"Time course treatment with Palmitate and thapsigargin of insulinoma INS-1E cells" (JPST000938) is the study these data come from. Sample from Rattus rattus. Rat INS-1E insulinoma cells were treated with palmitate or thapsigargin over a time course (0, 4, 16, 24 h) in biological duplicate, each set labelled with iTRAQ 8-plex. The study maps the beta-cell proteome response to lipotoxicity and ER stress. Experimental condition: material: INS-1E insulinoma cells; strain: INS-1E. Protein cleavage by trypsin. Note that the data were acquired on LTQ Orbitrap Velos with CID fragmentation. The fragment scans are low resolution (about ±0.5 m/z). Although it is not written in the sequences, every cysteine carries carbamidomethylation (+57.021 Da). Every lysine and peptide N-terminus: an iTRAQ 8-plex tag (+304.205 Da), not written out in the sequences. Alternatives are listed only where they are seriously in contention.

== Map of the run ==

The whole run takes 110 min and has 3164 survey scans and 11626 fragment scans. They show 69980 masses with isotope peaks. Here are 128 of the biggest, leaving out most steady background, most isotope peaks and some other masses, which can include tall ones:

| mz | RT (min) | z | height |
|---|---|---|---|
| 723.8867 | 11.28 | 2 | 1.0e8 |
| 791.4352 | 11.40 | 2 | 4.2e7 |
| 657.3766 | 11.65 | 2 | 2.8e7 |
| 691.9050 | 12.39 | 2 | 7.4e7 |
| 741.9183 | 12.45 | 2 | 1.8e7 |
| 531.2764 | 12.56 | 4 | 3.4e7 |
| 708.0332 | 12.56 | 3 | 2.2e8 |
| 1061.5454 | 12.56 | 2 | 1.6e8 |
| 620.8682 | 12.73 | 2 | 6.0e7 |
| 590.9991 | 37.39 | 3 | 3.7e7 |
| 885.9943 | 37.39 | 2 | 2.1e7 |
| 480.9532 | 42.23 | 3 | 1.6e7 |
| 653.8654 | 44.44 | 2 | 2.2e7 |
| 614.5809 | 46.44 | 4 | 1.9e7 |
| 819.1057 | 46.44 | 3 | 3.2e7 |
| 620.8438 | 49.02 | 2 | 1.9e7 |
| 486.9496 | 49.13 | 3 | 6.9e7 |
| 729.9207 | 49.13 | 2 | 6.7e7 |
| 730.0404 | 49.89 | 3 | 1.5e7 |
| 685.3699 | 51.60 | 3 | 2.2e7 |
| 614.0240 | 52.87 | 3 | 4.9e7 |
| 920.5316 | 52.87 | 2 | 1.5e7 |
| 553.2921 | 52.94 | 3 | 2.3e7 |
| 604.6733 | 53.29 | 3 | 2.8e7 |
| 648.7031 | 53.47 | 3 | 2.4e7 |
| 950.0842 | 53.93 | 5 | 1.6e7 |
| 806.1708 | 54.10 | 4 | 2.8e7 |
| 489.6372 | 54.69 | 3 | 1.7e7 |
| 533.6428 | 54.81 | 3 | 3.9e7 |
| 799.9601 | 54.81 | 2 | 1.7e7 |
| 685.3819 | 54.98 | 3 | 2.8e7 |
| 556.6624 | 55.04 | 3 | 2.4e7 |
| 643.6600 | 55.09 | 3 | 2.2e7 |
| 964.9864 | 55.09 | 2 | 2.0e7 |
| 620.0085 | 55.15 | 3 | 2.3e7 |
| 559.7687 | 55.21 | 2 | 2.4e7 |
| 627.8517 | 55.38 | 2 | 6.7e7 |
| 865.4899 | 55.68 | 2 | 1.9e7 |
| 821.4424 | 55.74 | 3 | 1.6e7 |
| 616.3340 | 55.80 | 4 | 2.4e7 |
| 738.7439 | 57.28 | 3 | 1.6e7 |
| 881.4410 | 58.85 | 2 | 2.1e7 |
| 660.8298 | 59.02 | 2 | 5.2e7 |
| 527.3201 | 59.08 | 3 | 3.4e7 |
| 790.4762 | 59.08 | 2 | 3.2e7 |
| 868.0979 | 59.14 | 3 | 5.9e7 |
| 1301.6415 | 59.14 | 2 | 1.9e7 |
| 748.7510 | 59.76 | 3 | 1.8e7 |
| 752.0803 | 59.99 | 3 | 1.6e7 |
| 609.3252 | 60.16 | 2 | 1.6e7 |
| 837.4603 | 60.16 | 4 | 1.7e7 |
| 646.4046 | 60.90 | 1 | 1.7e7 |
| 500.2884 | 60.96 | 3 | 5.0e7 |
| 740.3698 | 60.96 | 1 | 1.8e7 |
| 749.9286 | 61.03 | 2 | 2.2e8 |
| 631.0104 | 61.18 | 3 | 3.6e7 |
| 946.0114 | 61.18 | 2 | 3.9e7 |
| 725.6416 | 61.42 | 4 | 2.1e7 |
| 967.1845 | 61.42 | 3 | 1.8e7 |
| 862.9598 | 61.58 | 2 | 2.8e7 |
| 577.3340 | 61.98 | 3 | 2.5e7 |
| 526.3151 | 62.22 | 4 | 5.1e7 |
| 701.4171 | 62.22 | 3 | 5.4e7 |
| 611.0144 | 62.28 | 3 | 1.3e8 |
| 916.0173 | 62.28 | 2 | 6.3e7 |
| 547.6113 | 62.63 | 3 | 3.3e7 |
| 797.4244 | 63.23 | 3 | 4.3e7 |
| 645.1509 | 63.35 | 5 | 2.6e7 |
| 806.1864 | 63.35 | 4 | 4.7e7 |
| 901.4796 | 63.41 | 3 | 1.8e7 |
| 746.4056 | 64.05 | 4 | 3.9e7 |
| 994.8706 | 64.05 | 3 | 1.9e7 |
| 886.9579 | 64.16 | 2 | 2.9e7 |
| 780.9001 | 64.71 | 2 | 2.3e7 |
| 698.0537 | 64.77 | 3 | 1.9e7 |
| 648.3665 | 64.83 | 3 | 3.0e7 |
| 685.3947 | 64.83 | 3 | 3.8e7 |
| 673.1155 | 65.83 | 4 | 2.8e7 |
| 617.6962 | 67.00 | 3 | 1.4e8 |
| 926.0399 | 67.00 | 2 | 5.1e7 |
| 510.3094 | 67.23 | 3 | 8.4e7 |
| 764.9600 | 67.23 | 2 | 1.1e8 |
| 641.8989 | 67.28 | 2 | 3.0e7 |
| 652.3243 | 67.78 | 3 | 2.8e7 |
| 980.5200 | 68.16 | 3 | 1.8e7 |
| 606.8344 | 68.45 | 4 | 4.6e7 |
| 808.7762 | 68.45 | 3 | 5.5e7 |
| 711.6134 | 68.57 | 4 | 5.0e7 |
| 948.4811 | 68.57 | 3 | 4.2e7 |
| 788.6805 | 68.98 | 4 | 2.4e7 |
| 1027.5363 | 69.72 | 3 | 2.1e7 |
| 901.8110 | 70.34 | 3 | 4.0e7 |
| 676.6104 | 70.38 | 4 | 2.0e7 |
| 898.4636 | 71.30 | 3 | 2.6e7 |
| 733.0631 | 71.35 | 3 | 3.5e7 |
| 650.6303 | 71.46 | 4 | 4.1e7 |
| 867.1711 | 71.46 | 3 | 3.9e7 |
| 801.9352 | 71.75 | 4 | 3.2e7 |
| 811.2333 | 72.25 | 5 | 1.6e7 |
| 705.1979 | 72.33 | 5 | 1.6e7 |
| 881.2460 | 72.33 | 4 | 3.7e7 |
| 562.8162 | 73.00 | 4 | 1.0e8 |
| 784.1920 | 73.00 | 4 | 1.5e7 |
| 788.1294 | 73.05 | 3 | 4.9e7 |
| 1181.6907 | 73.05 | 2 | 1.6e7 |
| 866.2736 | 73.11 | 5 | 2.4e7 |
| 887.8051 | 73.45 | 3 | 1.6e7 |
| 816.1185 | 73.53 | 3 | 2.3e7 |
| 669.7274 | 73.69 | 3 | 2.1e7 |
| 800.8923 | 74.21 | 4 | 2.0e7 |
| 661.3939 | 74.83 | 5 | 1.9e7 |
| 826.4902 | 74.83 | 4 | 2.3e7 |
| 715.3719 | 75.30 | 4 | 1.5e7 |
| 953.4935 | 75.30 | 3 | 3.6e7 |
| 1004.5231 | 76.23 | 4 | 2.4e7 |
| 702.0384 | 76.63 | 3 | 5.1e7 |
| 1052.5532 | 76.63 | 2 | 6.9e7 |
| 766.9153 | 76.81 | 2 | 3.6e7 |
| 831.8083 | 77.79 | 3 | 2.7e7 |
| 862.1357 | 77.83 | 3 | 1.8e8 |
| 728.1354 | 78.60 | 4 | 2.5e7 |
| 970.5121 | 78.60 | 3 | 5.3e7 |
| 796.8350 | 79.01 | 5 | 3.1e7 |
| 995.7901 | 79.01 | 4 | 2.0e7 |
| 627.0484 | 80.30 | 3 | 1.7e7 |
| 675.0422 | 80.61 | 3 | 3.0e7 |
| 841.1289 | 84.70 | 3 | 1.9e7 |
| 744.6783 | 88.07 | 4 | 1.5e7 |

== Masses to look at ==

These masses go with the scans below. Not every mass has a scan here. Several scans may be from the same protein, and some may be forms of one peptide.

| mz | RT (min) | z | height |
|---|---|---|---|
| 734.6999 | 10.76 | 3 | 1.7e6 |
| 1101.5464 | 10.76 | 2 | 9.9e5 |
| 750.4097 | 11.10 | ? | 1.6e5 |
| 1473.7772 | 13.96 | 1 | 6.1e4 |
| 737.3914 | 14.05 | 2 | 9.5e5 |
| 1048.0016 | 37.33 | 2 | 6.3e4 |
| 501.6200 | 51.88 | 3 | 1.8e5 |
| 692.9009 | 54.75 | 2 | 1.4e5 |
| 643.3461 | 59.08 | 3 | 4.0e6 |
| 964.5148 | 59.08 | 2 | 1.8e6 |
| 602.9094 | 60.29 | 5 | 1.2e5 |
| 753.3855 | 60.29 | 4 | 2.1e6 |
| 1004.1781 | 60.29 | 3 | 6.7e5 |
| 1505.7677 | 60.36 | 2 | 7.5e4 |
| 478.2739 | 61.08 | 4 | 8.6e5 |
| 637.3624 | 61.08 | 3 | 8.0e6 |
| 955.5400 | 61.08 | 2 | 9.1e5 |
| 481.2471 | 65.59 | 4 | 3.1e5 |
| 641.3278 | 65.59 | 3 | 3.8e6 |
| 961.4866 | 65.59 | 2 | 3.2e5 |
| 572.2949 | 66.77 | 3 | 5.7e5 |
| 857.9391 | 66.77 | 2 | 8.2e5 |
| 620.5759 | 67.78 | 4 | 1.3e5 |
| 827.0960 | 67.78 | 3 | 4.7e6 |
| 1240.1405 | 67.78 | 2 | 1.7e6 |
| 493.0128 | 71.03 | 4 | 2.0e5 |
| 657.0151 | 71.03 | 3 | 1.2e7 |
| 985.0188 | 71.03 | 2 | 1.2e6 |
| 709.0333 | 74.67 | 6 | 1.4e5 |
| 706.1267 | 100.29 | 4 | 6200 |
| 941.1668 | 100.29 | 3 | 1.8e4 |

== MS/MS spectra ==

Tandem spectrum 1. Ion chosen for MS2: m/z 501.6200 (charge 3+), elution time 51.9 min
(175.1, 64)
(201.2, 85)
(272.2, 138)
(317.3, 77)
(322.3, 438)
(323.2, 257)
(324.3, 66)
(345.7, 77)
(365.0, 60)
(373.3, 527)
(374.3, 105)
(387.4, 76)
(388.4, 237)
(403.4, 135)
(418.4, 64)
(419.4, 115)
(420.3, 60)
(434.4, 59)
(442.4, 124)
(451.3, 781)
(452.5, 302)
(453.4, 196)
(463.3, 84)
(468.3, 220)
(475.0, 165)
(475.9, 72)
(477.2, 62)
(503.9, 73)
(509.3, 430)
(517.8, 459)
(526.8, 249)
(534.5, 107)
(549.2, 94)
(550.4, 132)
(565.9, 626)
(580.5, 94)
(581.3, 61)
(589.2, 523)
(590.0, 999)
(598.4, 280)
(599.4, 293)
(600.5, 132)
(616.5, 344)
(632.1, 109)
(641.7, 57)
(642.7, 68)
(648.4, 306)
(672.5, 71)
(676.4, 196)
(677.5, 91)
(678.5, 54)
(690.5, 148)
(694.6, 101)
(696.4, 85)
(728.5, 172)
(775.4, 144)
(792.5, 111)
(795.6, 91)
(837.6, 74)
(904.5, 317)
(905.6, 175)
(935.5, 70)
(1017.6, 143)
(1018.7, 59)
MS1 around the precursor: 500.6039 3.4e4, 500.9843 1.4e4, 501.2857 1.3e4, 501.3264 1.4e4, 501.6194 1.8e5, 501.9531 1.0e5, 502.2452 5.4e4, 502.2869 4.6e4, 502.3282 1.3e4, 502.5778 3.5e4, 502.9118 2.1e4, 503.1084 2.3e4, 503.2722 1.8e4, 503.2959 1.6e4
Call: ANADVEIITPR (confidence 0.90)
Protein: Phospholipid phosphatase-related protein type 4 (Plppr4, Q7TMB7, Rattus norvegicus)
Peaks accounted for:
| m/z | ion |
|---|---|
| 175.1 | y1 |
| 272.2 | y2 |
| 373.3 | y3 |
| 599.4 | y5 |
| 728.5 | y6 |
| 365.0 | y6^2 |
| 676.4 | b4 |
| 775.4 | b5 |
| 388.4 | b5^2 |
| 904.5 | b6 |
| 1017.6 | b7 |
| 509.3 | b7^2 |
| 565.9 | b8^2 |
| 616.5 | b9^2 |
| 468.3 | y4-H2O |
| 648.4 | a4 |
| 374.3 | y3 isotope |
| 600.5 | y5 isotope |
| 677.5 | b4 isotope |
| 905.6 | b6 isotope |
| 1018.7 | b7 isotope |

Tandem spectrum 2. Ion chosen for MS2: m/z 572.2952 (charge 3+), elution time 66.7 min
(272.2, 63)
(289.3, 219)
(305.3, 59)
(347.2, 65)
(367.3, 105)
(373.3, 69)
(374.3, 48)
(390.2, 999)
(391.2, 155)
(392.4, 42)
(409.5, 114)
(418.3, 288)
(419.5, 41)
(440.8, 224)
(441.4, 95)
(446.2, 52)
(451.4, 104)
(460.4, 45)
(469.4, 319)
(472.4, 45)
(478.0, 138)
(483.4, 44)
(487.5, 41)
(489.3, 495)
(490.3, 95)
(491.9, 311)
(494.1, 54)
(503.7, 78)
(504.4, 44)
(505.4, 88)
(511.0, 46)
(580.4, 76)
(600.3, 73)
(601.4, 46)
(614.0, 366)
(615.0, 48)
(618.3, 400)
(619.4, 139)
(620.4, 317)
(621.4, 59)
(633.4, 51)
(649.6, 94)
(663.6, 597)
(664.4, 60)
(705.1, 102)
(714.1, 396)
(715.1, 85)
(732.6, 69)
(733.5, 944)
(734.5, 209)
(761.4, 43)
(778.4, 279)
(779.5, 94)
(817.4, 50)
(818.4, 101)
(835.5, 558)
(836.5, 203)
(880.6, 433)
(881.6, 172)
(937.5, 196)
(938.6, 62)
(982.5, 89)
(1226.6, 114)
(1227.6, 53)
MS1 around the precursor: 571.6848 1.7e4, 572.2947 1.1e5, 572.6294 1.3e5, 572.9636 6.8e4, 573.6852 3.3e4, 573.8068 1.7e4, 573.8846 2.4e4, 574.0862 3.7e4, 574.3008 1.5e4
Call: SLDLFGCEVTNR (confidence 0.99)
Protein: Acidic leucine-rich nuclear phosphoprotein 32 family member B (Anp32b, Q9EST6, Rattus norvegicus)
Peaks accounted for:
| m/z | ion |
|---|---|
| 289.3 | y2 |
| 390.2 | y3 |
| 489.3 | y4 |
| 618.3 | y5 |
| 778.4 | y6 |
| 835.5 | y7 |
| 418.3 | y7^2 |
| 982.5 | y8 |
| 491.9 | y8^2 |
| 505.4 | b2 |
| 620.4 | b3 |
| 733.5 | b4 |
| 367.3 | b4^2 |
| 880.6 | b5 |
| 440.8 | b5^2 |
| 937.5 | b6 |
| 469.4 | b6^2 |
| 1226.6 | b8 |
| 614.0 | b8^2 |
| 663.6 | b9^2 |
| 714.1 | b10^2 |
| 272.2 | y2-NH3 |
| 373.3 | y3-NH3 |
| 472.4 | y4-NH3 |
| 600.3 | y5-H2O |
| 761.4 | y6-NH3 |
| 817.4 | y7-H2O |
| 818.4 | y7-NH3 |
| 409.5 | y7-H2O^2 |
| 487.5 | b2-H2O |
| 460.4 | b6-H2O^2 |
| 705.1 | b10-H2O^2 |
| 391.2 | y3 isotope |
| 490.3 | y4 isotope |
| 619.4 | y5 isotope |
| 621.4 | b3 isotope |
| 734.5 | b4 isotope |
| 779.5 | y6 isotope |
| 836.5 | y7 isotope |
| 881.6 | b5 isotope |
| 938.6 | b6 isotope |
| 1227.6 | b8 isotope |

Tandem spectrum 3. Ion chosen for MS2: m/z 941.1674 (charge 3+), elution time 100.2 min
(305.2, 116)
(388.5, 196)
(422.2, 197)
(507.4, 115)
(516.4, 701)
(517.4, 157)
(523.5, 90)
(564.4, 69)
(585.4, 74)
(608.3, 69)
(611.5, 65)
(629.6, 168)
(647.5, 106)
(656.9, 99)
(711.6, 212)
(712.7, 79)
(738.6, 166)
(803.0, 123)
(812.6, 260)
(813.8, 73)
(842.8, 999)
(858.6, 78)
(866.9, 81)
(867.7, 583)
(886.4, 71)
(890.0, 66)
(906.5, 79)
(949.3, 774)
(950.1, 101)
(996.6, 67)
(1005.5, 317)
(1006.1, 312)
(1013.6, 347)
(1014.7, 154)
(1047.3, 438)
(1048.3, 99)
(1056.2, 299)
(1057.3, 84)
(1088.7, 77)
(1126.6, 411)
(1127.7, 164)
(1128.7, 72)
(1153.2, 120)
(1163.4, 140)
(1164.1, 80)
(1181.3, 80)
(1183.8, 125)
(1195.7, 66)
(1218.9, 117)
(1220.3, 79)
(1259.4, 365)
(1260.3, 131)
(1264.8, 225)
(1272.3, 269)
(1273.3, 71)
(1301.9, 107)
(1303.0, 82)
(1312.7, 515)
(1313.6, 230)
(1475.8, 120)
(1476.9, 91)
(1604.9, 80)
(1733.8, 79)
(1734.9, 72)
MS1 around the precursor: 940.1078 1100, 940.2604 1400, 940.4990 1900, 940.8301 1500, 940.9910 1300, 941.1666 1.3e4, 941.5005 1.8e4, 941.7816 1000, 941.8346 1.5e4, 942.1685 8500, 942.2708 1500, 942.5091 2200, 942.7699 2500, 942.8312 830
Call: AFYNNVLGEYEEYITKLF (confidence 0.99)
Protein: Ornithine aminotransferase, mitochondrial (Oat, P04182, Rattus norvegicus)
Peaks accounted for:
| m/z | ion |
|---|---|
| 711.6 | y3 |
| 812.6 | y4 |
| 1088.7 | y6 |
| 523.5 | b2 |
| 1013.6 | b6 |
| 507.4 | b6^2 |
| 1126.6 | b7 |
| 1183.8 | b8 |
| 1312.7 | b9 |
| 656.9 | b9^2 |
| 1475.8 | b10 |
| 738.6 | b10^2 |
| 1604.9 | b11 |
| 803.0 | b11^2 |
| 1733.8 | b12 |
| 867.7 | b12^2 |
| 949.3 | b13^2 |
| 1005.5 | b14^2 |
| 1056.2 | b15^2 |
| 1272.3 | b16^2 |
| 858.6 | b12-H2O^2 |
| 1047.3 | b15-H2O^2 |
| 712.7 | y3 isotope |
| 1014.7 | b6 isotope |
| 1127.7 | b7 isotope |
| 1313.6 | b9 isotope |
| 1476.9 | b10 isotope |
| 1734.9 | b12 isotope |

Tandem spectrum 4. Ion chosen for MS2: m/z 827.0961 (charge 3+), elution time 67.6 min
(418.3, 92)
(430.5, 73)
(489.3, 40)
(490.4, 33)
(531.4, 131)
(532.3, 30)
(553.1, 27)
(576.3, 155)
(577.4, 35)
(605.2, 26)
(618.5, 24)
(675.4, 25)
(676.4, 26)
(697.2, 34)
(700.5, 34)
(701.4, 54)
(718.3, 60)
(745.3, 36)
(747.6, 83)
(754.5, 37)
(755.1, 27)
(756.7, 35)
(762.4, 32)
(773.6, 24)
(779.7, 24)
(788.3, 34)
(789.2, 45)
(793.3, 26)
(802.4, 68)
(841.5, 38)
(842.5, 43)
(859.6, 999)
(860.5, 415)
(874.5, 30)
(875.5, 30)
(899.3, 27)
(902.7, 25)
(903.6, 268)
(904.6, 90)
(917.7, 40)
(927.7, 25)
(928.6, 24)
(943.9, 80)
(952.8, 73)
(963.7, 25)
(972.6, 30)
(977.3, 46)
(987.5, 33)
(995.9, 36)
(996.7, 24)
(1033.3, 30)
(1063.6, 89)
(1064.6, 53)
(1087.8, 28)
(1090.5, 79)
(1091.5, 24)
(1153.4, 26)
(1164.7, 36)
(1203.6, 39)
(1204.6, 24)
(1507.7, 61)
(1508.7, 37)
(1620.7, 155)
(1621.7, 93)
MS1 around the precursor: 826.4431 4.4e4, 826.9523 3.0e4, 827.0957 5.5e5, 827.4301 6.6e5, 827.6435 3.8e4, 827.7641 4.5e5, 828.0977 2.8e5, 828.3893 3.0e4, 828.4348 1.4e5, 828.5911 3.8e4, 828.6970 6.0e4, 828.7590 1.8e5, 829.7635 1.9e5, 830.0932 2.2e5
Call: LLSEGVCTNDNIPSVSSINR (confidence 0.99)
Protein: Paired box protein Pax-6 (Pax6, P63016, Rattus norvegicus)
Peaks accounted for:
| m/z | ion |
|---|---|
| 489.3 | y4 |
| 576.3 | y5 |
| 675.4 | y6 |
| 762.4 | y7 |
| 972.6 | y9 |
| 418.3 | b1 |
| 531.4 | b2 |
| 618.5 | b3 |
| 747.6 | b4 |
| 903.6 | b6 |
| 1063.6 | b7 |
| 1164.7 | b8 |
| 1507.7 | b11 |
| 754.5 | b11^2 |
| 1620.7 | b12 |
| 841.5 | y8-H2O |
| 842.5 | y8-NH3 |
| 859.6 | y8 or b13^2 |
| 943.9 | b15-H2O^2 or b15-NH3^2 |
| 532.3 | b2 isotope |
| 577.4 | y5 isotope |
| 904.6 | b6 isotope |
| 1064.6 | b7 isotope |
| 1508.7 | b11 isotope |
| 1621.7 | b12 isotope |

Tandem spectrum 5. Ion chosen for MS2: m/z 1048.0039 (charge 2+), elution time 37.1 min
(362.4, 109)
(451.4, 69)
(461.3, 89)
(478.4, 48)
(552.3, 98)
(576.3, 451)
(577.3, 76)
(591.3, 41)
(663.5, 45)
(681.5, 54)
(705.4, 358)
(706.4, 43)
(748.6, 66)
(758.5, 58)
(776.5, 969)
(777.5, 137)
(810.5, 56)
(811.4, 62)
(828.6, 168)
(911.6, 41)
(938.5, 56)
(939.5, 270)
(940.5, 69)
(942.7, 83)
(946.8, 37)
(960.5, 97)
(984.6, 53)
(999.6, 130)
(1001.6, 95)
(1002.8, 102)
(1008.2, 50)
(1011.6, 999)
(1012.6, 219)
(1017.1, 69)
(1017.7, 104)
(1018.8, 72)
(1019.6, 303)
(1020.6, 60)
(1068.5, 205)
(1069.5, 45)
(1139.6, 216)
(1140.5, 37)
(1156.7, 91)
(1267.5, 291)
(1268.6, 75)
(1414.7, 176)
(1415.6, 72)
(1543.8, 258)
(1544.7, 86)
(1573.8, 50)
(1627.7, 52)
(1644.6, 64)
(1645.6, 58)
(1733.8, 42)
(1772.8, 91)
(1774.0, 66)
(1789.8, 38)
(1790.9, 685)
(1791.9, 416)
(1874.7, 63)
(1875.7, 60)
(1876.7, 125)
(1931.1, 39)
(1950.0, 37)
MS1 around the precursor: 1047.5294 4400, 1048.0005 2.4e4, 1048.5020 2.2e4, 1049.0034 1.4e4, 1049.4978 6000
Call: GCCQEEAQFETK (confidence 0.99)
Protein: Selenoprotein F (Selenof, Q923V8, Rattus norvegicus)
Peaks accounted for:
| m/z | ion |
|---|---|
| 451.4 | y1 |
| 552.3 | y2 |
| 681.5 | y3 |
| 828.6 | y4 |
| 1156.7 | y7 |
| 1573.8 | y10 |
| 1733.8 | y11 |
| 362.4 | b1 |
| 939.5 | b5 |
| 1068.5 | b6 |
| 1139.6 | b7 |
| 1267.5 | b8 |
| 1414.7 | b9 |
| 1543.8 | b10 |
| 663.5 | y3-H2O |
| 938.5 | y5-H2O |
| 1627.7 | b11-NH3 |
| 911.6 | a5 |
| 940.5 | b5 isotope |
| 1069.5 | b6 isotope |
| 1140.5 | b7 isotope |
| 1415.6 | b9 isotope |
| 1544.7 | b10 isotope |

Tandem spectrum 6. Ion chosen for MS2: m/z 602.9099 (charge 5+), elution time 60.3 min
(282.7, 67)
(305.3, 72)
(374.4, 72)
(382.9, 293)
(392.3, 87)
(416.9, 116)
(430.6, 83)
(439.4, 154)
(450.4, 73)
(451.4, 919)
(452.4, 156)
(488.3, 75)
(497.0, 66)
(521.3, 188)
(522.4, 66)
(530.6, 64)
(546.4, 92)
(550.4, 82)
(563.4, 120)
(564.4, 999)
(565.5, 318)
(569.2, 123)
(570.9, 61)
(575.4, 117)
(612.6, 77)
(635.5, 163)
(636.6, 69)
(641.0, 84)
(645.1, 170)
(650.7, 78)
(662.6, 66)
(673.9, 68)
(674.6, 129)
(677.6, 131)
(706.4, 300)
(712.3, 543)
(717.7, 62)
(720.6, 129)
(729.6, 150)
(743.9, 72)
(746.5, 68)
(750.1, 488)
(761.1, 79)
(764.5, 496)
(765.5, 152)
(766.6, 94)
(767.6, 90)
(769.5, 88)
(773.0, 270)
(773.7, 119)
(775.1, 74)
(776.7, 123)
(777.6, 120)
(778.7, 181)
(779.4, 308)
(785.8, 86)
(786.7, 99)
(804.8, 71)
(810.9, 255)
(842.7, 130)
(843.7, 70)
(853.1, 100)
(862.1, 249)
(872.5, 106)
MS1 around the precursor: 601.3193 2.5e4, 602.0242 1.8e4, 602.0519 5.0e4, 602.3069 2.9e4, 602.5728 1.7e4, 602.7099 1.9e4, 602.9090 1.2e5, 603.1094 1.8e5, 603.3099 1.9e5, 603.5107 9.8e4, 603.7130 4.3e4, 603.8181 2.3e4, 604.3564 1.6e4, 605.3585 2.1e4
Call: SENELDGM(+15.99)HTGGSSPEALNSLLK (confidence 0.99)
Protein: Microtubule-actin cross-linking factor 1 (Macf1, D3ZHV2, Rattus norvegicus)
Peaks accounted for:
| m/z | ion |
|---|---|
| 451.4 | y1 |
| 564.4 | y2 |
| 677.6 | y3 |
| 645.1 | y9^2 |
| 712.3 | y18^3 |
| 750.1 | y19^3 |
| 392.3 | b1 |
| 521.3 | b2 |
| 635.5 | b3 |
| 764.5 | b4 |
| 775.1 | b12^2 |
| 862.1 | b14^2 |
| 546.4 | y2-H2O |
| 853.1 | b14-H2O^2 |
| 382.9 | y4^2 or b4^2 |
| 452.4 | y1 isotope |
| 522.4 | b2 isotope |
| 565.5 | y2 isotope |
| 636.6 | b3 isotope |
| 765.5 | b4 isotope |

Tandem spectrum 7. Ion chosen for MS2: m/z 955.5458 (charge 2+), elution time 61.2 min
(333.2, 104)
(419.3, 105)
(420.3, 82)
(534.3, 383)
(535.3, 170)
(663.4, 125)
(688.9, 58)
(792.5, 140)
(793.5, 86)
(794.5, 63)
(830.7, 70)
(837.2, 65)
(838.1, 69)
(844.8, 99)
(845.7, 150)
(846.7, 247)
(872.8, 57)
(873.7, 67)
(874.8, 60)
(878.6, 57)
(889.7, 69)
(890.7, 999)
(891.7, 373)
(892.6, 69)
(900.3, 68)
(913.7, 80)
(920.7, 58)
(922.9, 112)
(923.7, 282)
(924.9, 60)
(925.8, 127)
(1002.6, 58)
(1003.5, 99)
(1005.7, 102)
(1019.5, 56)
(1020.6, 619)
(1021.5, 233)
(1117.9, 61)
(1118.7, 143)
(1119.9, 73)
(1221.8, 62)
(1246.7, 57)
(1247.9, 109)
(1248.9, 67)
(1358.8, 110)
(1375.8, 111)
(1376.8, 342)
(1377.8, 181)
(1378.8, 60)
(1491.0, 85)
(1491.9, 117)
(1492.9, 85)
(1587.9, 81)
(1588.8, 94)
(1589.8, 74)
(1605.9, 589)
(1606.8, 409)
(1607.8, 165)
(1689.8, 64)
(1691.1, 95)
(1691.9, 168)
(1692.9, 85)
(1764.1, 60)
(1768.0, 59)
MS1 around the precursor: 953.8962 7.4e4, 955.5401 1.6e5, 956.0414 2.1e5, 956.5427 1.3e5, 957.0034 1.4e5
Call: NDEELN(+0.98)KLLGR (confidence 0.99)
Protein: Histone H2A type 1-C (P0C169, Rattus norvegicus) (or a close relative)
Peaks accounted for:
| m/z | ion |
|---|---|
| 890.7 | y5 |
| 1005.7 | y6 |
| 1118.7 | y7 |
| 1247.9 | y8 |
| 1376.8 | y9 |
| 688.9 | y9^2 |
| 1491.9 | y10 |
| 419.3 | b1 |
| 534.3 | b2 |
| 663.4 | b3 |
| 792.5 | b4 |
| 1020.6 | b6 |
| 873.7 | y5-NH3 |
| 1358.8 | y9-H2O |
| 1002.6 | b6-H2O |
| 1003.5 | b6-NH3 |
| 535.3 | b2 isotope |
| 793.5 | b4 isotope |
| 891.7 | y5 isotope |
| 1021.5 | b6 isotope |
| 1119.9 | y7 isotope |
| 1248.9 | y8 isotope |
| 1377.8 | y9 isotope |
| 1492.9 | y10 isotope |

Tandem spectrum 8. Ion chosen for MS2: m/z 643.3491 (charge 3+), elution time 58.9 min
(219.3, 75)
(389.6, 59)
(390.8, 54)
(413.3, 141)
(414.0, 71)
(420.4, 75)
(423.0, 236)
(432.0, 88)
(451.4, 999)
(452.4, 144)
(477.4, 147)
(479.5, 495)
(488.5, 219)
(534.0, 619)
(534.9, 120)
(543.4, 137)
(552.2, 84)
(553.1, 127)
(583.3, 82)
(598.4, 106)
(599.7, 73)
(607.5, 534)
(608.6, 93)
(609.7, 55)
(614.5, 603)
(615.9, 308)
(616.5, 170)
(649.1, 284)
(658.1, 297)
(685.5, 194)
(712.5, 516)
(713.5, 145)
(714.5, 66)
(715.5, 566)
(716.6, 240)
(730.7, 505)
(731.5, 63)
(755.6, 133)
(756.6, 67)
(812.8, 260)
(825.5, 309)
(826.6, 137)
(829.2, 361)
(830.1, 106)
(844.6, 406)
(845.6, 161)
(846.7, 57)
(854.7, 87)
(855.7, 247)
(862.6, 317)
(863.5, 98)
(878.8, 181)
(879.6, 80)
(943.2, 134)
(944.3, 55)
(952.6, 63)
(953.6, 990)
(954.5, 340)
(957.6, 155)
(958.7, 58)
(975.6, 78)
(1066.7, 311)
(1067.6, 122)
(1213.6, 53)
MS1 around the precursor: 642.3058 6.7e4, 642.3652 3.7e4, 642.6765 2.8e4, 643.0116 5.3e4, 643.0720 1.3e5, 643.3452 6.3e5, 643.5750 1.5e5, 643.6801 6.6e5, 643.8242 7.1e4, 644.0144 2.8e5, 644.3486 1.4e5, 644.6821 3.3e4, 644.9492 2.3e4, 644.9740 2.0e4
Call: DYELQLM(+15.99)TYK (confidence 0.99)
Protein: Microtubule-actin cross-linking factor 1 (Macf1, D3ZHV2, Rattus norvegicus)
Peaks accounted for:
| m/z | ion |
|---|---|
| 451.4 | y1 |
| 614.5 | y2 |
| 715.5 | y3 |
| 862.6 | y4 |
| 432.0 | y4^2 |
| 975.6 | y5 |
| 488.5 | y5^2 |
| 420.4 | b1 |
| 583.3 | b2 |
| 712.5 | b3 |
| 825.5 | b4 |
| 413.3 | b4^2 |
| 953.6 | b5 |
| 477.4 | b5^2 |
| 1066.7 | b6 |
| 534.0 | b6^2 |
| 1213.6 | b7 |
| 607.5 | b7^2 |
| 658.1 | b8^2 |
| 844.6 | y4-H2O |
| 957.6 | y5-H2O |
| 543.4 | y6-H2O^2 |
| 598.4 | b7-H2O^2 |
| 649.1 | b8-H2O^2 |
| 730.7 | b9-H2O^2 |
| 452.4 | y1 isotope |
| 713.5 | b3 isotope |
| 716.6 | y3 isotope |
| 826.6 | b4 isotope |
| 845.6 | y4-H2O isotope |
| 863.5 | y4 isotope |
| 954.5 | b5 isotope |
| 1067.6 | b6 isotope |

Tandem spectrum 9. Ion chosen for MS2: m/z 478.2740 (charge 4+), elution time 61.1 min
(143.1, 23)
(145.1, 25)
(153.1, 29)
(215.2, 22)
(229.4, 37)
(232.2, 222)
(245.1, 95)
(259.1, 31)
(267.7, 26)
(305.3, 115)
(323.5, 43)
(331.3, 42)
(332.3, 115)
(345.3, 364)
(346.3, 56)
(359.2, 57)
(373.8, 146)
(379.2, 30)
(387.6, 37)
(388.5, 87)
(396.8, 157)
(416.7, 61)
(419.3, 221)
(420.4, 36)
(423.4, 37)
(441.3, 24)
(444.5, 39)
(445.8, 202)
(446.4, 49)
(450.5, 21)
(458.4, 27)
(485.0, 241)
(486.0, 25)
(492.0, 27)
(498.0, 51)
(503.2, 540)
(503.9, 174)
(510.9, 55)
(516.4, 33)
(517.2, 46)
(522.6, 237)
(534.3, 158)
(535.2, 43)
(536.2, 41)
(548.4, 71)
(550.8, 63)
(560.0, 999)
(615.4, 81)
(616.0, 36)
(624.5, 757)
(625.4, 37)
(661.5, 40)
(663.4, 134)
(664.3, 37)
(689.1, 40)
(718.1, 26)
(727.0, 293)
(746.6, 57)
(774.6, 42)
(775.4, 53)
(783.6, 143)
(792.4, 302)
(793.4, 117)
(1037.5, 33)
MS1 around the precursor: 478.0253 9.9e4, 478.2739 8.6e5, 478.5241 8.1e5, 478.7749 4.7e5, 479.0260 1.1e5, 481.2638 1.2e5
The same neutral mass as scan 7, in a different charge state and at about the same time. Shared peaks include scan 7's b1, b2, b3, b4 and y9^2.
Call: NDEELN(+0.98)KLLGR (confidence 0.98)
Protein: Histone H2A type 1-C (P0C169, Rattus norvegicus) (or a close relative)
Peaks accounted for:
| m/z | ion |
|---|---|
| 232.2 | y2 |
| 345.3 | y3 |
| 458.4 | y4 |
| 445.8 | y5^2 |
| 503.2 | y6^2 |
| 560.0 | y7^2 |
| 373.8 | y7^3 |
| 624.5 | y8^2 |
| 689.1 | y9^2 |
| 746.6 | y10^2 |
| 419.3 | b1 |
| 534.3 | b2 |
| 663.4 | b3 |
| 332.3 | b3^2 |
| 792.4 | b4 |
| 396.8 | b4^2 |
| 510.9 | b6^2 |
| 727.0 | b7^2 |
| 783.6 | b8^2 |
| 215.2 | y2-NH3 |
| 441.3 | y4-NH3 |
| 615.4 | y8-H2O^2 |
| 775.4 | b4-NH3 |
| 420.4 | b1 isotope |
| 535.2 | b2 isotope |
| 664.3 | b3 isotope |
| 793.4 | b4 isotope |

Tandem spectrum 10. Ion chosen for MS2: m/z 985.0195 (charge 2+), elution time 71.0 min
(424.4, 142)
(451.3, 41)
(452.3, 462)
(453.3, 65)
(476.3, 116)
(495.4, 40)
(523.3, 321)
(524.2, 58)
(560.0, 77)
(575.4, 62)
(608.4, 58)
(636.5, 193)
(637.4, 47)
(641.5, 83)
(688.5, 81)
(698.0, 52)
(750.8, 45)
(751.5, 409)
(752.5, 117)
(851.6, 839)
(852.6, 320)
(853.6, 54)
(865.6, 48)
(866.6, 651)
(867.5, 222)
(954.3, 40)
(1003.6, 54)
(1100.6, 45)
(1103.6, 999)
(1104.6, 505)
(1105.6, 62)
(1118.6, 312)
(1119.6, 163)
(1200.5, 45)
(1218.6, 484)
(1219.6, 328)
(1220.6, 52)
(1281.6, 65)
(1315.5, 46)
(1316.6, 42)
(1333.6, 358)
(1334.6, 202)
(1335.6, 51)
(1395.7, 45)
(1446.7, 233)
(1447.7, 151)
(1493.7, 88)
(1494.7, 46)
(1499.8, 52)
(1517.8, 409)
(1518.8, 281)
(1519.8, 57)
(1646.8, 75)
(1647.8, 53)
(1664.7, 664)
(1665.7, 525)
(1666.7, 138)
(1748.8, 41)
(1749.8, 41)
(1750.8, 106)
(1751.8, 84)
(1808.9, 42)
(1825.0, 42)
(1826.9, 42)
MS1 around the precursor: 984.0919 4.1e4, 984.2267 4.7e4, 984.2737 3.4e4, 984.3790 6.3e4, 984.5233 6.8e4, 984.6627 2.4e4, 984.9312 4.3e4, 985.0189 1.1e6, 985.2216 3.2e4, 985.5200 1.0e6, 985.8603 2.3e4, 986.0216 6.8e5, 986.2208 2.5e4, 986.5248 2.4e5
Call: FAIDDHDYLVSLTR (confidence 0.99)
Protein: Phosphatidylinositol 5-phosphate 4-kinase type-2 gamma (Pip4k2c, O88370, Rattus norvegicus)
Peaks accounted for:
| m/z | ion |
|---|---|
| 476.3 | y4 |
| 575.4 | y5 |
| 688.5 | y6 |
| 851.6 | y7 |
| 1103.6 | y9 |
| 1218.6 | y10 |
| 1333.6 | y11 |
| 1446.7 | y12 |
| 1517.8 | y13 |
| 452.3 | b1 |
| 523.3 | b2 |
| 636.5 | b3 |
| 751.5 | b4 |
| 866.6 | b5 |
| 1003.6 | b6 |
| 1118.6 | b7 |
| 1281.6 | b8 |
| 641.5 | b8^2 |
| 698.0 | b9^2 |
| 1493.7 | b10 |
| 1200.5 | y10-H2O |
| 1499.8 | y13-H2O |
| 1100.6 | b7-H2O |
| 424.4 | a1 |
| 495.4 | a2 |
| 608.4 | a3 |
| 453.3 | b1 isotope |
| 524.2 | b2 isotope |
| 637.4 | b3 isotope |
| 752.5 | b4 isotope |
| 852.6 | y7 isotope |
| 867.5 | b5 isotope |
| 1104.6 | y9 isotope |
| 1119.6 | b7 isotope |
| 1219.6 | y10 isotope |
| 1334.6 | y11 isotope |
| 1447.7 | y12 isotope |
| 1494.7 | b10 isotope |
| 1518.8 | y13 isotope |

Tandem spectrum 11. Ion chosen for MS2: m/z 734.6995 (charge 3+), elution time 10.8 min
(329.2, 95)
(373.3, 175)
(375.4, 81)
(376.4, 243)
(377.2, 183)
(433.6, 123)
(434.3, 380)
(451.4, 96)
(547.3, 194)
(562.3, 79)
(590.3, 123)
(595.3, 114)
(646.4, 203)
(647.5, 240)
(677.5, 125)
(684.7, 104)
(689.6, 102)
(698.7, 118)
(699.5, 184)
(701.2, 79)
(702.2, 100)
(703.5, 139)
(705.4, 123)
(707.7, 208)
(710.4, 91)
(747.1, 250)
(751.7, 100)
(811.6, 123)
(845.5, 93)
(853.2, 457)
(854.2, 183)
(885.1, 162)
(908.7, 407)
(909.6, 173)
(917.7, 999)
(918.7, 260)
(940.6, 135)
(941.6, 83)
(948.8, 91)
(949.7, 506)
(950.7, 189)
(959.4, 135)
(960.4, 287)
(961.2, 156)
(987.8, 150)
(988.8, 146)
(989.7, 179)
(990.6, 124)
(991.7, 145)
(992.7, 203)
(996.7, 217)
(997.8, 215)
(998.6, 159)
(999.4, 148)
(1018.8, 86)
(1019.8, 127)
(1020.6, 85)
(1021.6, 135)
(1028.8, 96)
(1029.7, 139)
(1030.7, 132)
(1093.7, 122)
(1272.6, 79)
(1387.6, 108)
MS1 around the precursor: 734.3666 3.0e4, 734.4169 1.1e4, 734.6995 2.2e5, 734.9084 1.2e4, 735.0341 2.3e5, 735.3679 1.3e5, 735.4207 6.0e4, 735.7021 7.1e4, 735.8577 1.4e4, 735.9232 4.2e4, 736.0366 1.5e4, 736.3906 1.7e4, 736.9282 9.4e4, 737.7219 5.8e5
Call: EM(+15.99)EAQGGPSEDRGSK (confidence 0.99)
Protein: WD repeat domain 33 (Wdr33, A0ABK0M9S0, Rattus norvegicus)
Peaks accounted for:
| m/z | ion |
|---|---|
| 451.4 | y1 |
| 595.3 | y3 |
| 751.7 | y4 |
| 376.4 | y4^2 |
| 647.5 | y10^2 |
| 747.1 | y12^2 |
| 811.6 | y13^2 |
| 885.1 | y14^2 |
| 434.3 | b1 |
| 710.4 | b3 |
| 590.3 | y8^2 or y14^3 |

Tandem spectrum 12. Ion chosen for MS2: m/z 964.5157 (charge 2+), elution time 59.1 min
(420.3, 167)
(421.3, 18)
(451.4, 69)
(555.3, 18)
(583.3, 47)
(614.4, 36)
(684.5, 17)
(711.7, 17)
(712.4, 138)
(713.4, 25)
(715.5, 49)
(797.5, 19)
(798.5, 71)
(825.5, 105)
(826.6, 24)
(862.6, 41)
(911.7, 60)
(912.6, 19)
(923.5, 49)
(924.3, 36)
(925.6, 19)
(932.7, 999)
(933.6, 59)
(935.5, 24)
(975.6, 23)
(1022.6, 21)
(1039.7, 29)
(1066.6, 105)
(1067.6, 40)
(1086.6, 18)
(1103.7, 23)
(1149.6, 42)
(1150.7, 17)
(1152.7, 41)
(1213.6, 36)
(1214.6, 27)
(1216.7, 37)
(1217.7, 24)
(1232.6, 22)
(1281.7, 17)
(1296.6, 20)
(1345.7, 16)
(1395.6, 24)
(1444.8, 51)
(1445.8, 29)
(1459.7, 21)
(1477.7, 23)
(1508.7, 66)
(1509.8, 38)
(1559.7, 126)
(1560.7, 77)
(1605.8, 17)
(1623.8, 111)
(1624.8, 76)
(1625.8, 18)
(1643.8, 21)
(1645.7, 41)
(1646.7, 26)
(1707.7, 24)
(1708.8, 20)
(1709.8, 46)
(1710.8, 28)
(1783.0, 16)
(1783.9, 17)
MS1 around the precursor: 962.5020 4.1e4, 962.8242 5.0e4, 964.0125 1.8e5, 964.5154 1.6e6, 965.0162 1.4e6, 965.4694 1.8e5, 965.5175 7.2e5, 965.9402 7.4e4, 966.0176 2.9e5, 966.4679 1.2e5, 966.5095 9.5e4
The same neutral mass as scan 8, in a different charge state and at about the same time. Shared peaks include scan 8's b4, b6, b7, y1, y2, y3, y4 and y5.
Call: DYELQLM(+15.99)TYK (confidence 0.99)
Protein: Microtubule-actin cross-linking factor 1 (Macf1, D3ZHV2, Rattus norvegicus)
Peaks accounted for:
| m/z | ion |
|---|---|
| 451.4 | y1 |
| 614.4 | y2 |
| 715.5 | y3 |
| 862.6 | y4 |
| 975.6 | y5 |
| 1103.7 | y6 |
| 1216.7 | y7 |
| 1508.7 | y9 |
| 420.3 | b1 |
| 583.3 | b2 |
| 712.4 | b3 |
| 825.5 | b4 |
| 1066.6 | b6 |
| 1213.6 | b7 |
| 1477.7 | b9 |
| 935.5 | b5-H2O |
| 1459.7 | b9-H2O |
| 421.3 | b1 isotope |
| 713.4 | b3 isotope |
| 826.6 | b4 isotope |
| 1067.6 | b6 isotope |
| 1214.6 | b7 isotope |
| 1217.7 | y7 isotope |
| 1509.8 | y9 isotope |

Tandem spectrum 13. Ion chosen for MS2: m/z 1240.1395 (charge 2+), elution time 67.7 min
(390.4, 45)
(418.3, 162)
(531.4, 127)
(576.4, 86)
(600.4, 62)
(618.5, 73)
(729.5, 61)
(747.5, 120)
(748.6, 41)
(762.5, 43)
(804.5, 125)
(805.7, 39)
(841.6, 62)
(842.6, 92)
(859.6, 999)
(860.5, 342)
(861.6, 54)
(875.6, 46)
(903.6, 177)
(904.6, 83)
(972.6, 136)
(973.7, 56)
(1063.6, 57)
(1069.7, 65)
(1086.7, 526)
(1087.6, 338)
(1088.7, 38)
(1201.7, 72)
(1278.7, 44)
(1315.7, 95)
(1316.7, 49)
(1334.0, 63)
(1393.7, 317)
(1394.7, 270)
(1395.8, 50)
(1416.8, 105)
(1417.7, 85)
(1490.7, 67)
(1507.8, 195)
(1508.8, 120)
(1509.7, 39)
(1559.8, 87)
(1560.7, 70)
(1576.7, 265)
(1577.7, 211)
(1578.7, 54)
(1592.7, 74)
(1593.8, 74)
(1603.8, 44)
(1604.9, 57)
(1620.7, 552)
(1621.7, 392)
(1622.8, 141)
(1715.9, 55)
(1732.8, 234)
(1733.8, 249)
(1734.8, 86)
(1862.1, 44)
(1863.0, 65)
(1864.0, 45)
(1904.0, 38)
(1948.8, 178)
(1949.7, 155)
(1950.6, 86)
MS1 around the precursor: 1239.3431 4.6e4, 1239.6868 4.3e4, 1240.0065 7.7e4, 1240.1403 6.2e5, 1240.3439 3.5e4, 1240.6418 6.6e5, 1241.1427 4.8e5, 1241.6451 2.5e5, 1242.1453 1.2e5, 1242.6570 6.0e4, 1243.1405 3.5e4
The same neutral mass as scan 4, at another charge and at about the same time. Recurring here: that scan's b4, b6, b7, b11, b12, y5, y7 and y9.
Call: LLSEGVCTNDNIPSVSSINR (confidence 0.99)
Protein: Paired box protein Pax-6 (Pax6, P63016, Rattus norvegicus)
Peaks accounted for:
| m/z | ion |
|---|---|
| 576.4 | y5 |
| 762.5 | y7 |
| 859.6 | y8 |
| 972.6 | y9 |
| 1086.7 | y10 |
| 1201.7 | y11 |
| 1315.7 | y12 |
| 1416.8 | y13 |
| 1576.7 | y14 |
| 1732.8 | y16 |
| 1948.8 | y18 |
| 418.3 | b1 |
| 531.4 | b2 |
| 618.5 | b3 |
| 747.5 | b4 |
| 804.5 | b5 |
| 903.6 | b6 |
| 1063.6 | b7 |
| 1278.7 | b9 |
| 1393.7 | b10 |
| 1507.8 | b11 |
| 1620.7 | b12 |
| 1904.0 | b15 |
| 841.6 | y8-H2O |
| 1069.7 | y10-NH3 |
| 1559.8 | y14-NH3 |
| 1715.9 | y16-NH3 |
| 600.4 | b3-H2O |
| 729.5 | b4-H2O |
| 1490.7 | b11-NH3 |
| 1603.8 | b12-NH3 |
| 390.4 | a1 |
| 875.6 | a6 |
| 748.6 | b4 isotope |
| 860.5 | y8 isotope |
| 904.6 | b6 isotope |
| 973.7 | y9 isotope |
| 1087.6 | y10 isotope |
| 1316.7 | y12 isotope |
| 1394.7 | b10 isotope |
| 1417.7 | y13 isotope |
| 1508.8 | b11 isotope |
| 1560.7 | y14-NH3 isotope |
| 1577.7 | y14 isotope |
| 1621.7 | b12 isotope |
| 1733.8 | y16 isotope |
| 1949.7 | y18 isotope |

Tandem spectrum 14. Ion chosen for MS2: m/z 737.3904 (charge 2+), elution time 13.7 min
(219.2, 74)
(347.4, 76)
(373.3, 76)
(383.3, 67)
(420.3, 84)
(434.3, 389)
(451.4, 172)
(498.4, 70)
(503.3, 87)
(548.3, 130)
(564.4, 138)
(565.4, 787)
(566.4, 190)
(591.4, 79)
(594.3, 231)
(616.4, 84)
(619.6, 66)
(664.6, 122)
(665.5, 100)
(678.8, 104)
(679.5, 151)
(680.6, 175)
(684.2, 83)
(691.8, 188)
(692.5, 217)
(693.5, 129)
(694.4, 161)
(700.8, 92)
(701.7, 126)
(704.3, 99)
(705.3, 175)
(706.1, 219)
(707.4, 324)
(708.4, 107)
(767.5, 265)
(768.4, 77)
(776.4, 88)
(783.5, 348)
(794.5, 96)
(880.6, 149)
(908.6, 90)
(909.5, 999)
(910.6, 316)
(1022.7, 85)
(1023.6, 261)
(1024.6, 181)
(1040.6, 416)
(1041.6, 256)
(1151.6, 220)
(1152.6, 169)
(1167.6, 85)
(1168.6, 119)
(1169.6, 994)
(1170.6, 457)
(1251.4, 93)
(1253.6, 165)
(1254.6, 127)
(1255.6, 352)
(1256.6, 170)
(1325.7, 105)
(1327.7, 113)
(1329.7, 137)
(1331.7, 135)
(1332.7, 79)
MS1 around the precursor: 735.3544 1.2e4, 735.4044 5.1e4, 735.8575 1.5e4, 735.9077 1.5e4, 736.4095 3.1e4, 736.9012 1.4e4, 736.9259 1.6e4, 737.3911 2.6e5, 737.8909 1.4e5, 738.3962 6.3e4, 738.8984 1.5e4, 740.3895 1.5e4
Call: ECISDNK (confidence 0.95)
Protein: Microtubule-actin cross-linking factor 1 (Macf1, D3ZHV2, Rattus norvegicus)
Peaks accounted for:
| m/z | ion |
|---|---|
| 451.4 | y1 |
| 565.4 | y2 |
| 680.6 | y3 |
| 767.5 | y4 |
| 880.6 | y5 |
| 1040.6 | y6 |
| 434.3 | b1 |
| 594.3 | b2 |
| 707.4 | b3 |
| 794.5 | b4 |
| 909.5 | b5 |
| 1023.6 | b6 |
| 548.3 | y2-NH3 |
| 776.4 | b4-H2O |
| 679.5 | a3 |
| 708.4 | b3 isotope |
| 768.4 | y4 isotope |
| 910.6 | b5 isotope |
| 1024.6 | b6 isotope |
| 1041.6 | y6 isotope |

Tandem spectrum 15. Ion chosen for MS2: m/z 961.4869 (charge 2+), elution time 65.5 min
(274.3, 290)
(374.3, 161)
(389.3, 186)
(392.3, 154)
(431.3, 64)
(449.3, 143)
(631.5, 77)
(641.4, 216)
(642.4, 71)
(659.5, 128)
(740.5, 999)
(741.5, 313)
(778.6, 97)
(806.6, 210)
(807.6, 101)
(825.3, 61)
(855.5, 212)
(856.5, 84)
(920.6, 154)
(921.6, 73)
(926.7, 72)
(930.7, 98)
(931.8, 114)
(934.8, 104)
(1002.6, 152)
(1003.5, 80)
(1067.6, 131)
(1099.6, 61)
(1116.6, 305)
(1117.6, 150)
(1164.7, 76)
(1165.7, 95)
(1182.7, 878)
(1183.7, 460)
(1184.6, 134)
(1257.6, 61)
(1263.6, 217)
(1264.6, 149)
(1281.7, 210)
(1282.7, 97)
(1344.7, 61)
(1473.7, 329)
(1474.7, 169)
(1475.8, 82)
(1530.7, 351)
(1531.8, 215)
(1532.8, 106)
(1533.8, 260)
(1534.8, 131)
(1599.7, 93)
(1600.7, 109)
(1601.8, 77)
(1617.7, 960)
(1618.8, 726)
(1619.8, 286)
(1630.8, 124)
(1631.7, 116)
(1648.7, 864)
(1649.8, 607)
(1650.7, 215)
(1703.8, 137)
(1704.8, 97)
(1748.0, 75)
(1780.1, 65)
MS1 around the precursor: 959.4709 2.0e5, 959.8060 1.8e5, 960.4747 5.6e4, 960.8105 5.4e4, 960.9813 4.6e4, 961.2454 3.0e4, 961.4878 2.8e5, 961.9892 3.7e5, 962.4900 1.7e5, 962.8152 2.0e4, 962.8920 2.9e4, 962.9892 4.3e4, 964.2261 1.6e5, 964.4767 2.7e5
Call: SGPLFNFDVHDDVR (confidence 0.99)
Protein: Similar to XAP-5 protein (Predicted), isoform CRA_a (Fam50a, A6KRQ9, Rattus norvegicus)
Peaks accounted for:
| m/z | ion |
|---|---|
| 274.3 | y2 |
| 389.3 | y3 |
| 641.4 | y5 |
| 740.5 | y6 |
| 855.5 | y7 |
| 1002.6 | y8 |
| 1116.6 | y9 |
| 1263.6 | y10 |
| 1473.7 | y12 |
| 1530.7 | y13 |
| 392.3 | b1 |
| 449.3 | b2 |
| 659.5 | b4 |
| 806.6 | b5 |
| 920.6 | b6 |
| 1067.6 | b7 |
| 1182.7 | b8 |
| 1281.7 | b9 |
| 1533.8 | b11 |
| 1648.7 | b12 |
| 1748.0 | b13 |
| 1099.6 | y9-NH3 |
| 431.3 | b2-H2O |
| 1164.7 | b8-H2O |
| 1165.7 | b8-NH3 |
| 1630.8 | b12-H2O |
| 631.5 | a4 |
| 778.6 | a5 |
| 642.4 | y5 isotope |
| 741.5 | y6 isotope |
| 807.6 | b5 isotope |
| 856.5 | y7 isotope |
| 921.6 | b6 isotope |
| 1003.5 | y8 isotope |
| 1117.6 | y9 isotope |
| 1183.7 | b8 isotope |
| 1264.6 | y10 isotope |
| 1282.7 | b9 isotope |
| 1474.7 | y12 isotope |
| 1531.8 | y13 isotope |
| 1534.8 | b11 isotope |
| 1631.7 | b12-H2O isotope |
| 1649.8 | b12 isotope |

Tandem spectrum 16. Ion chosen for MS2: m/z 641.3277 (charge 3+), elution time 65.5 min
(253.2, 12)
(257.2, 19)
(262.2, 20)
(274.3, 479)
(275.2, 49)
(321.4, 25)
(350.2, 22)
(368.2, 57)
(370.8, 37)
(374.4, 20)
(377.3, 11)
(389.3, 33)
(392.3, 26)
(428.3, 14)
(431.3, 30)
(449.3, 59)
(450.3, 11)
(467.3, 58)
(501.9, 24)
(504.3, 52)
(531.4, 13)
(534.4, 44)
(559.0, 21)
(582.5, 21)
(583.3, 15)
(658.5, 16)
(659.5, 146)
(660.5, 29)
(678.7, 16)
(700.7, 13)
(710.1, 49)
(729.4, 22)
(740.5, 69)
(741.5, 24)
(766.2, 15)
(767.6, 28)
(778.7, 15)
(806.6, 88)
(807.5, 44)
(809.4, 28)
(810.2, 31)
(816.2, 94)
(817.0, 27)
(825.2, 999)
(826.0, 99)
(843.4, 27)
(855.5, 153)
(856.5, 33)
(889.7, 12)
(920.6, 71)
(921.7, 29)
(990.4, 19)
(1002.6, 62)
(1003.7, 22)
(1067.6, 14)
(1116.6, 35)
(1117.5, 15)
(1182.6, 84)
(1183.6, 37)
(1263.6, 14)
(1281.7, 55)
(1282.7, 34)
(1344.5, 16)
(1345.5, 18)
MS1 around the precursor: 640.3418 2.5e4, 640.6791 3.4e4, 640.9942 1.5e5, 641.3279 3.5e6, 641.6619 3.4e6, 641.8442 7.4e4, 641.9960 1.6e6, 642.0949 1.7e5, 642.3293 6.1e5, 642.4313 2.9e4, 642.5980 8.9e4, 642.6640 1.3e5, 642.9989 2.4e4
Same neutral mass as scan 15, at another charge and at about the same time. The peaks in common include that scan's b8, b9, y2, y3, y6, y7, y8 and y9.
Call: SGPLFNFDVHDDVR (confidence 0.99)
Protein: Similar to XAP-5 protein (Predicted), isoform CRA_a (Fam50a, A6KRQ9, Rattus norvegicus)
Peaks accounted for:
| m/z | ion |
|---|---|
| 274.3 | y2 |
| 389.3 | y3 |
| 504.3 | y4 |
| 740.5 | y6 |
| 370.8 | y6^2 |
| 855.5 | y7 |
| 1002.6 | y8 |
| 501.9 | y8^2 |
| 1116.6 | y9 |
| 559.0 | y9^2 |
| 392.3 | b1 |
| 449.3 | b2 |
| 659.5 | b4 |
| 806.6 | b5 |
| 920.6 | b6 |
| 1067.6 | b7 |
| 534.4 | b7^2 |
| 1182.6 | b8 |
| 1281.7 | b9 |
| 710.1 | b10^2 |
| 767.6 | b11^2 |
| 825.2 | b12^2 |
| 431.3 | b2-H2O |
| 816.2 | b12-H2O^2 |
| 450.3 | b2 isotope |
| 660.5 | b4 isotope |
| 741.5 | y6 isotope |
| 807.5 | b5 isotope |
| 856.5 | y7 isotope |
| 921.7 | b6 isotope |
| 1003.7 | y8 isotope |
| 1117.5 | y9 isotope |
| 1183.6 | b8 isotope |
| 1282.7 | b9 isotope |

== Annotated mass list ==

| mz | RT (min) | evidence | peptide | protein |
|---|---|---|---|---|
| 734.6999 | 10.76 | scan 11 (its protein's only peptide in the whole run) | EM(+15.99)EAQGGPSEDRGSK | Wdr33 (rests on one peptide) |
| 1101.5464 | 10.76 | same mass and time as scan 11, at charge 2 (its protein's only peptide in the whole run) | EM(+15.99)EAQGGPSEDRGSK | Wdr33 (rests on one peptide) |
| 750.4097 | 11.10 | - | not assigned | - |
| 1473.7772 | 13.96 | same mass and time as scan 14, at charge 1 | ECISDNK | Macf1 |
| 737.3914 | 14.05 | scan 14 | ECISDNK | Macf1 |
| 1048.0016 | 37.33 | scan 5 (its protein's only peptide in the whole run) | GCCQEEAQFETK | Selenof (rests on one peptide) |
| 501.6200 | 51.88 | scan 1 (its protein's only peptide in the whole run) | ANADVEIITPR | Plppr4 (rests on one peptide) |
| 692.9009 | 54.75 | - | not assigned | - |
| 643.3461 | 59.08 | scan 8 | DYELQLM(+15.99)TYK | Macf1 |
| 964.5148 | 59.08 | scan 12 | DYELQLM(+15.99)TYK | Macf1 |
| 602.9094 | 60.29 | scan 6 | SENELDGM(+15.99)HTGGSSPEALNSLLK | Macf1 |
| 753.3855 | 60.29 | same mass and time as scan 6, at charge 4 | SENELDGM(+15.99)HTGGSSPEALNSLLK | Macf1 |
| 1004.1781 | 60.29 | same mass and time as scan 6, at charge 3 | SENELDGM(+15.99)HTGGSSPEALNSLLK | Macf1 |
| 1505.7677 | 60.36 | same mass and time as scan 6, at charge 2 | SENELDGM(+15.99)HTGGSSPEALNSLLK | Macf1 |
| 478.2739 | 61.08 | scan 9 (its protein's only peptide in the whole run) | NDEELN(+0.98)KLLGR | Histone H2A type 1-C (P0C169) (or a close relative) (rests on one peptide) |
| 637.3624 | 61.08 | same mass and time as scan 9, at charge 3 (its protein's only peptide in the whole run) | NDEELN(+0.98)KLLGR | Histone H2A type 1-C (P0C169) (or a close relative) (rests on one peptide) |
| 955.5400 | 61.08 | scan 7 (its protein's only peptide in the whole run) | NDEELN(+0.98)KLLGR | Histone H2A type 1-C (P0C169) (or a close relative) (rests on one peptide) |
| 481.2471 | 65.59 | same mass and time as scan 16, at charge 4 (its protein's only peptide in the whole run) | SGPLFNFDVHDDVR | Fam50a (rests on one peptide) |
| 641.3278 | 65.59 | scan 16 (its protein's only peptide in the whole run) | SGPLFNFDVHDDVR | Fam50a (rests on one peptide) |
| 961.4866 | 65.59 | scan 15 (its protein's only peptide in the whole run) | SGPLFNFDVHDDVR | Fam50a (rests on one peptide) |
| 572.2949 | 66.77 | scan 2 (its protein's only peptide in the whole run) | SLDLFGCEVTNR | Anp32b (rests on one peptide) |
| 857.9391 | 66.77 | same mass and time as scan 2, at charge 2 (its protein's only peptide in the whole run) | SLDLFGCEVTNR | Anp32b (rests on one peptide) |
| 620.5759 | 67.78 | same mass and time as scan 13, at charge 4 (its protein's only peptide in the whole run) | LLSEGVCTNDNIPSVSSINR | Pax6 (rests on one peptide) |
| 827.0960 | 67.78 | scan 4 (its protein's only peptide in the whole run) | LLSEGVCTNDNIPSVSSINR | Pax6 (rests on one peptide) |
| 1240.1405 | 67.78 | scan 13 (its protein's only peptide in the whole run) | LLSEGVCTNDNIPSVSSINR | Pax6 (rests on one peptide) |
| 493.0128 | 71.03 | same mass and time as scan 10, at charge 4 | FAIDDHDYLVSLTR | Pip4k2c |
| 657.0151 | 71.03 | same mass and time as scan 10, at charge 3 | FAIDDHDYLVSLTR | Pip4k2c |
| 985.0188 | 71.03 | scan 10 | FAIDDHDYLVSLTR | Pip4k2c |
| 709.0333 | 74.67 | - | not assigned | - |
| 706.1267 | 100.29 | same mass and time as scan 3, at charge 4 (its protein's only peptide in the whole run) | AFYNNVLGEYEEYITKLF | Oat (rests on one peptide) |
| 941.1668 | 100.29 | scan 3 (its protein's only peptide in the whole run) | AFYNNVLGEYEEYITKLF | Oat (rests on one peptide) |

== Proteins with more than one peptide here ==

- Scans 6, 8, 12 and 14: 3 peptides of Microtubule-actin cross-linking factor 1 (Macf1, D3ZHV2, Rattus norvegicus). These scans cover residues 1349-1358, 1834-1856 and 3971-3977 of its 5430 residues.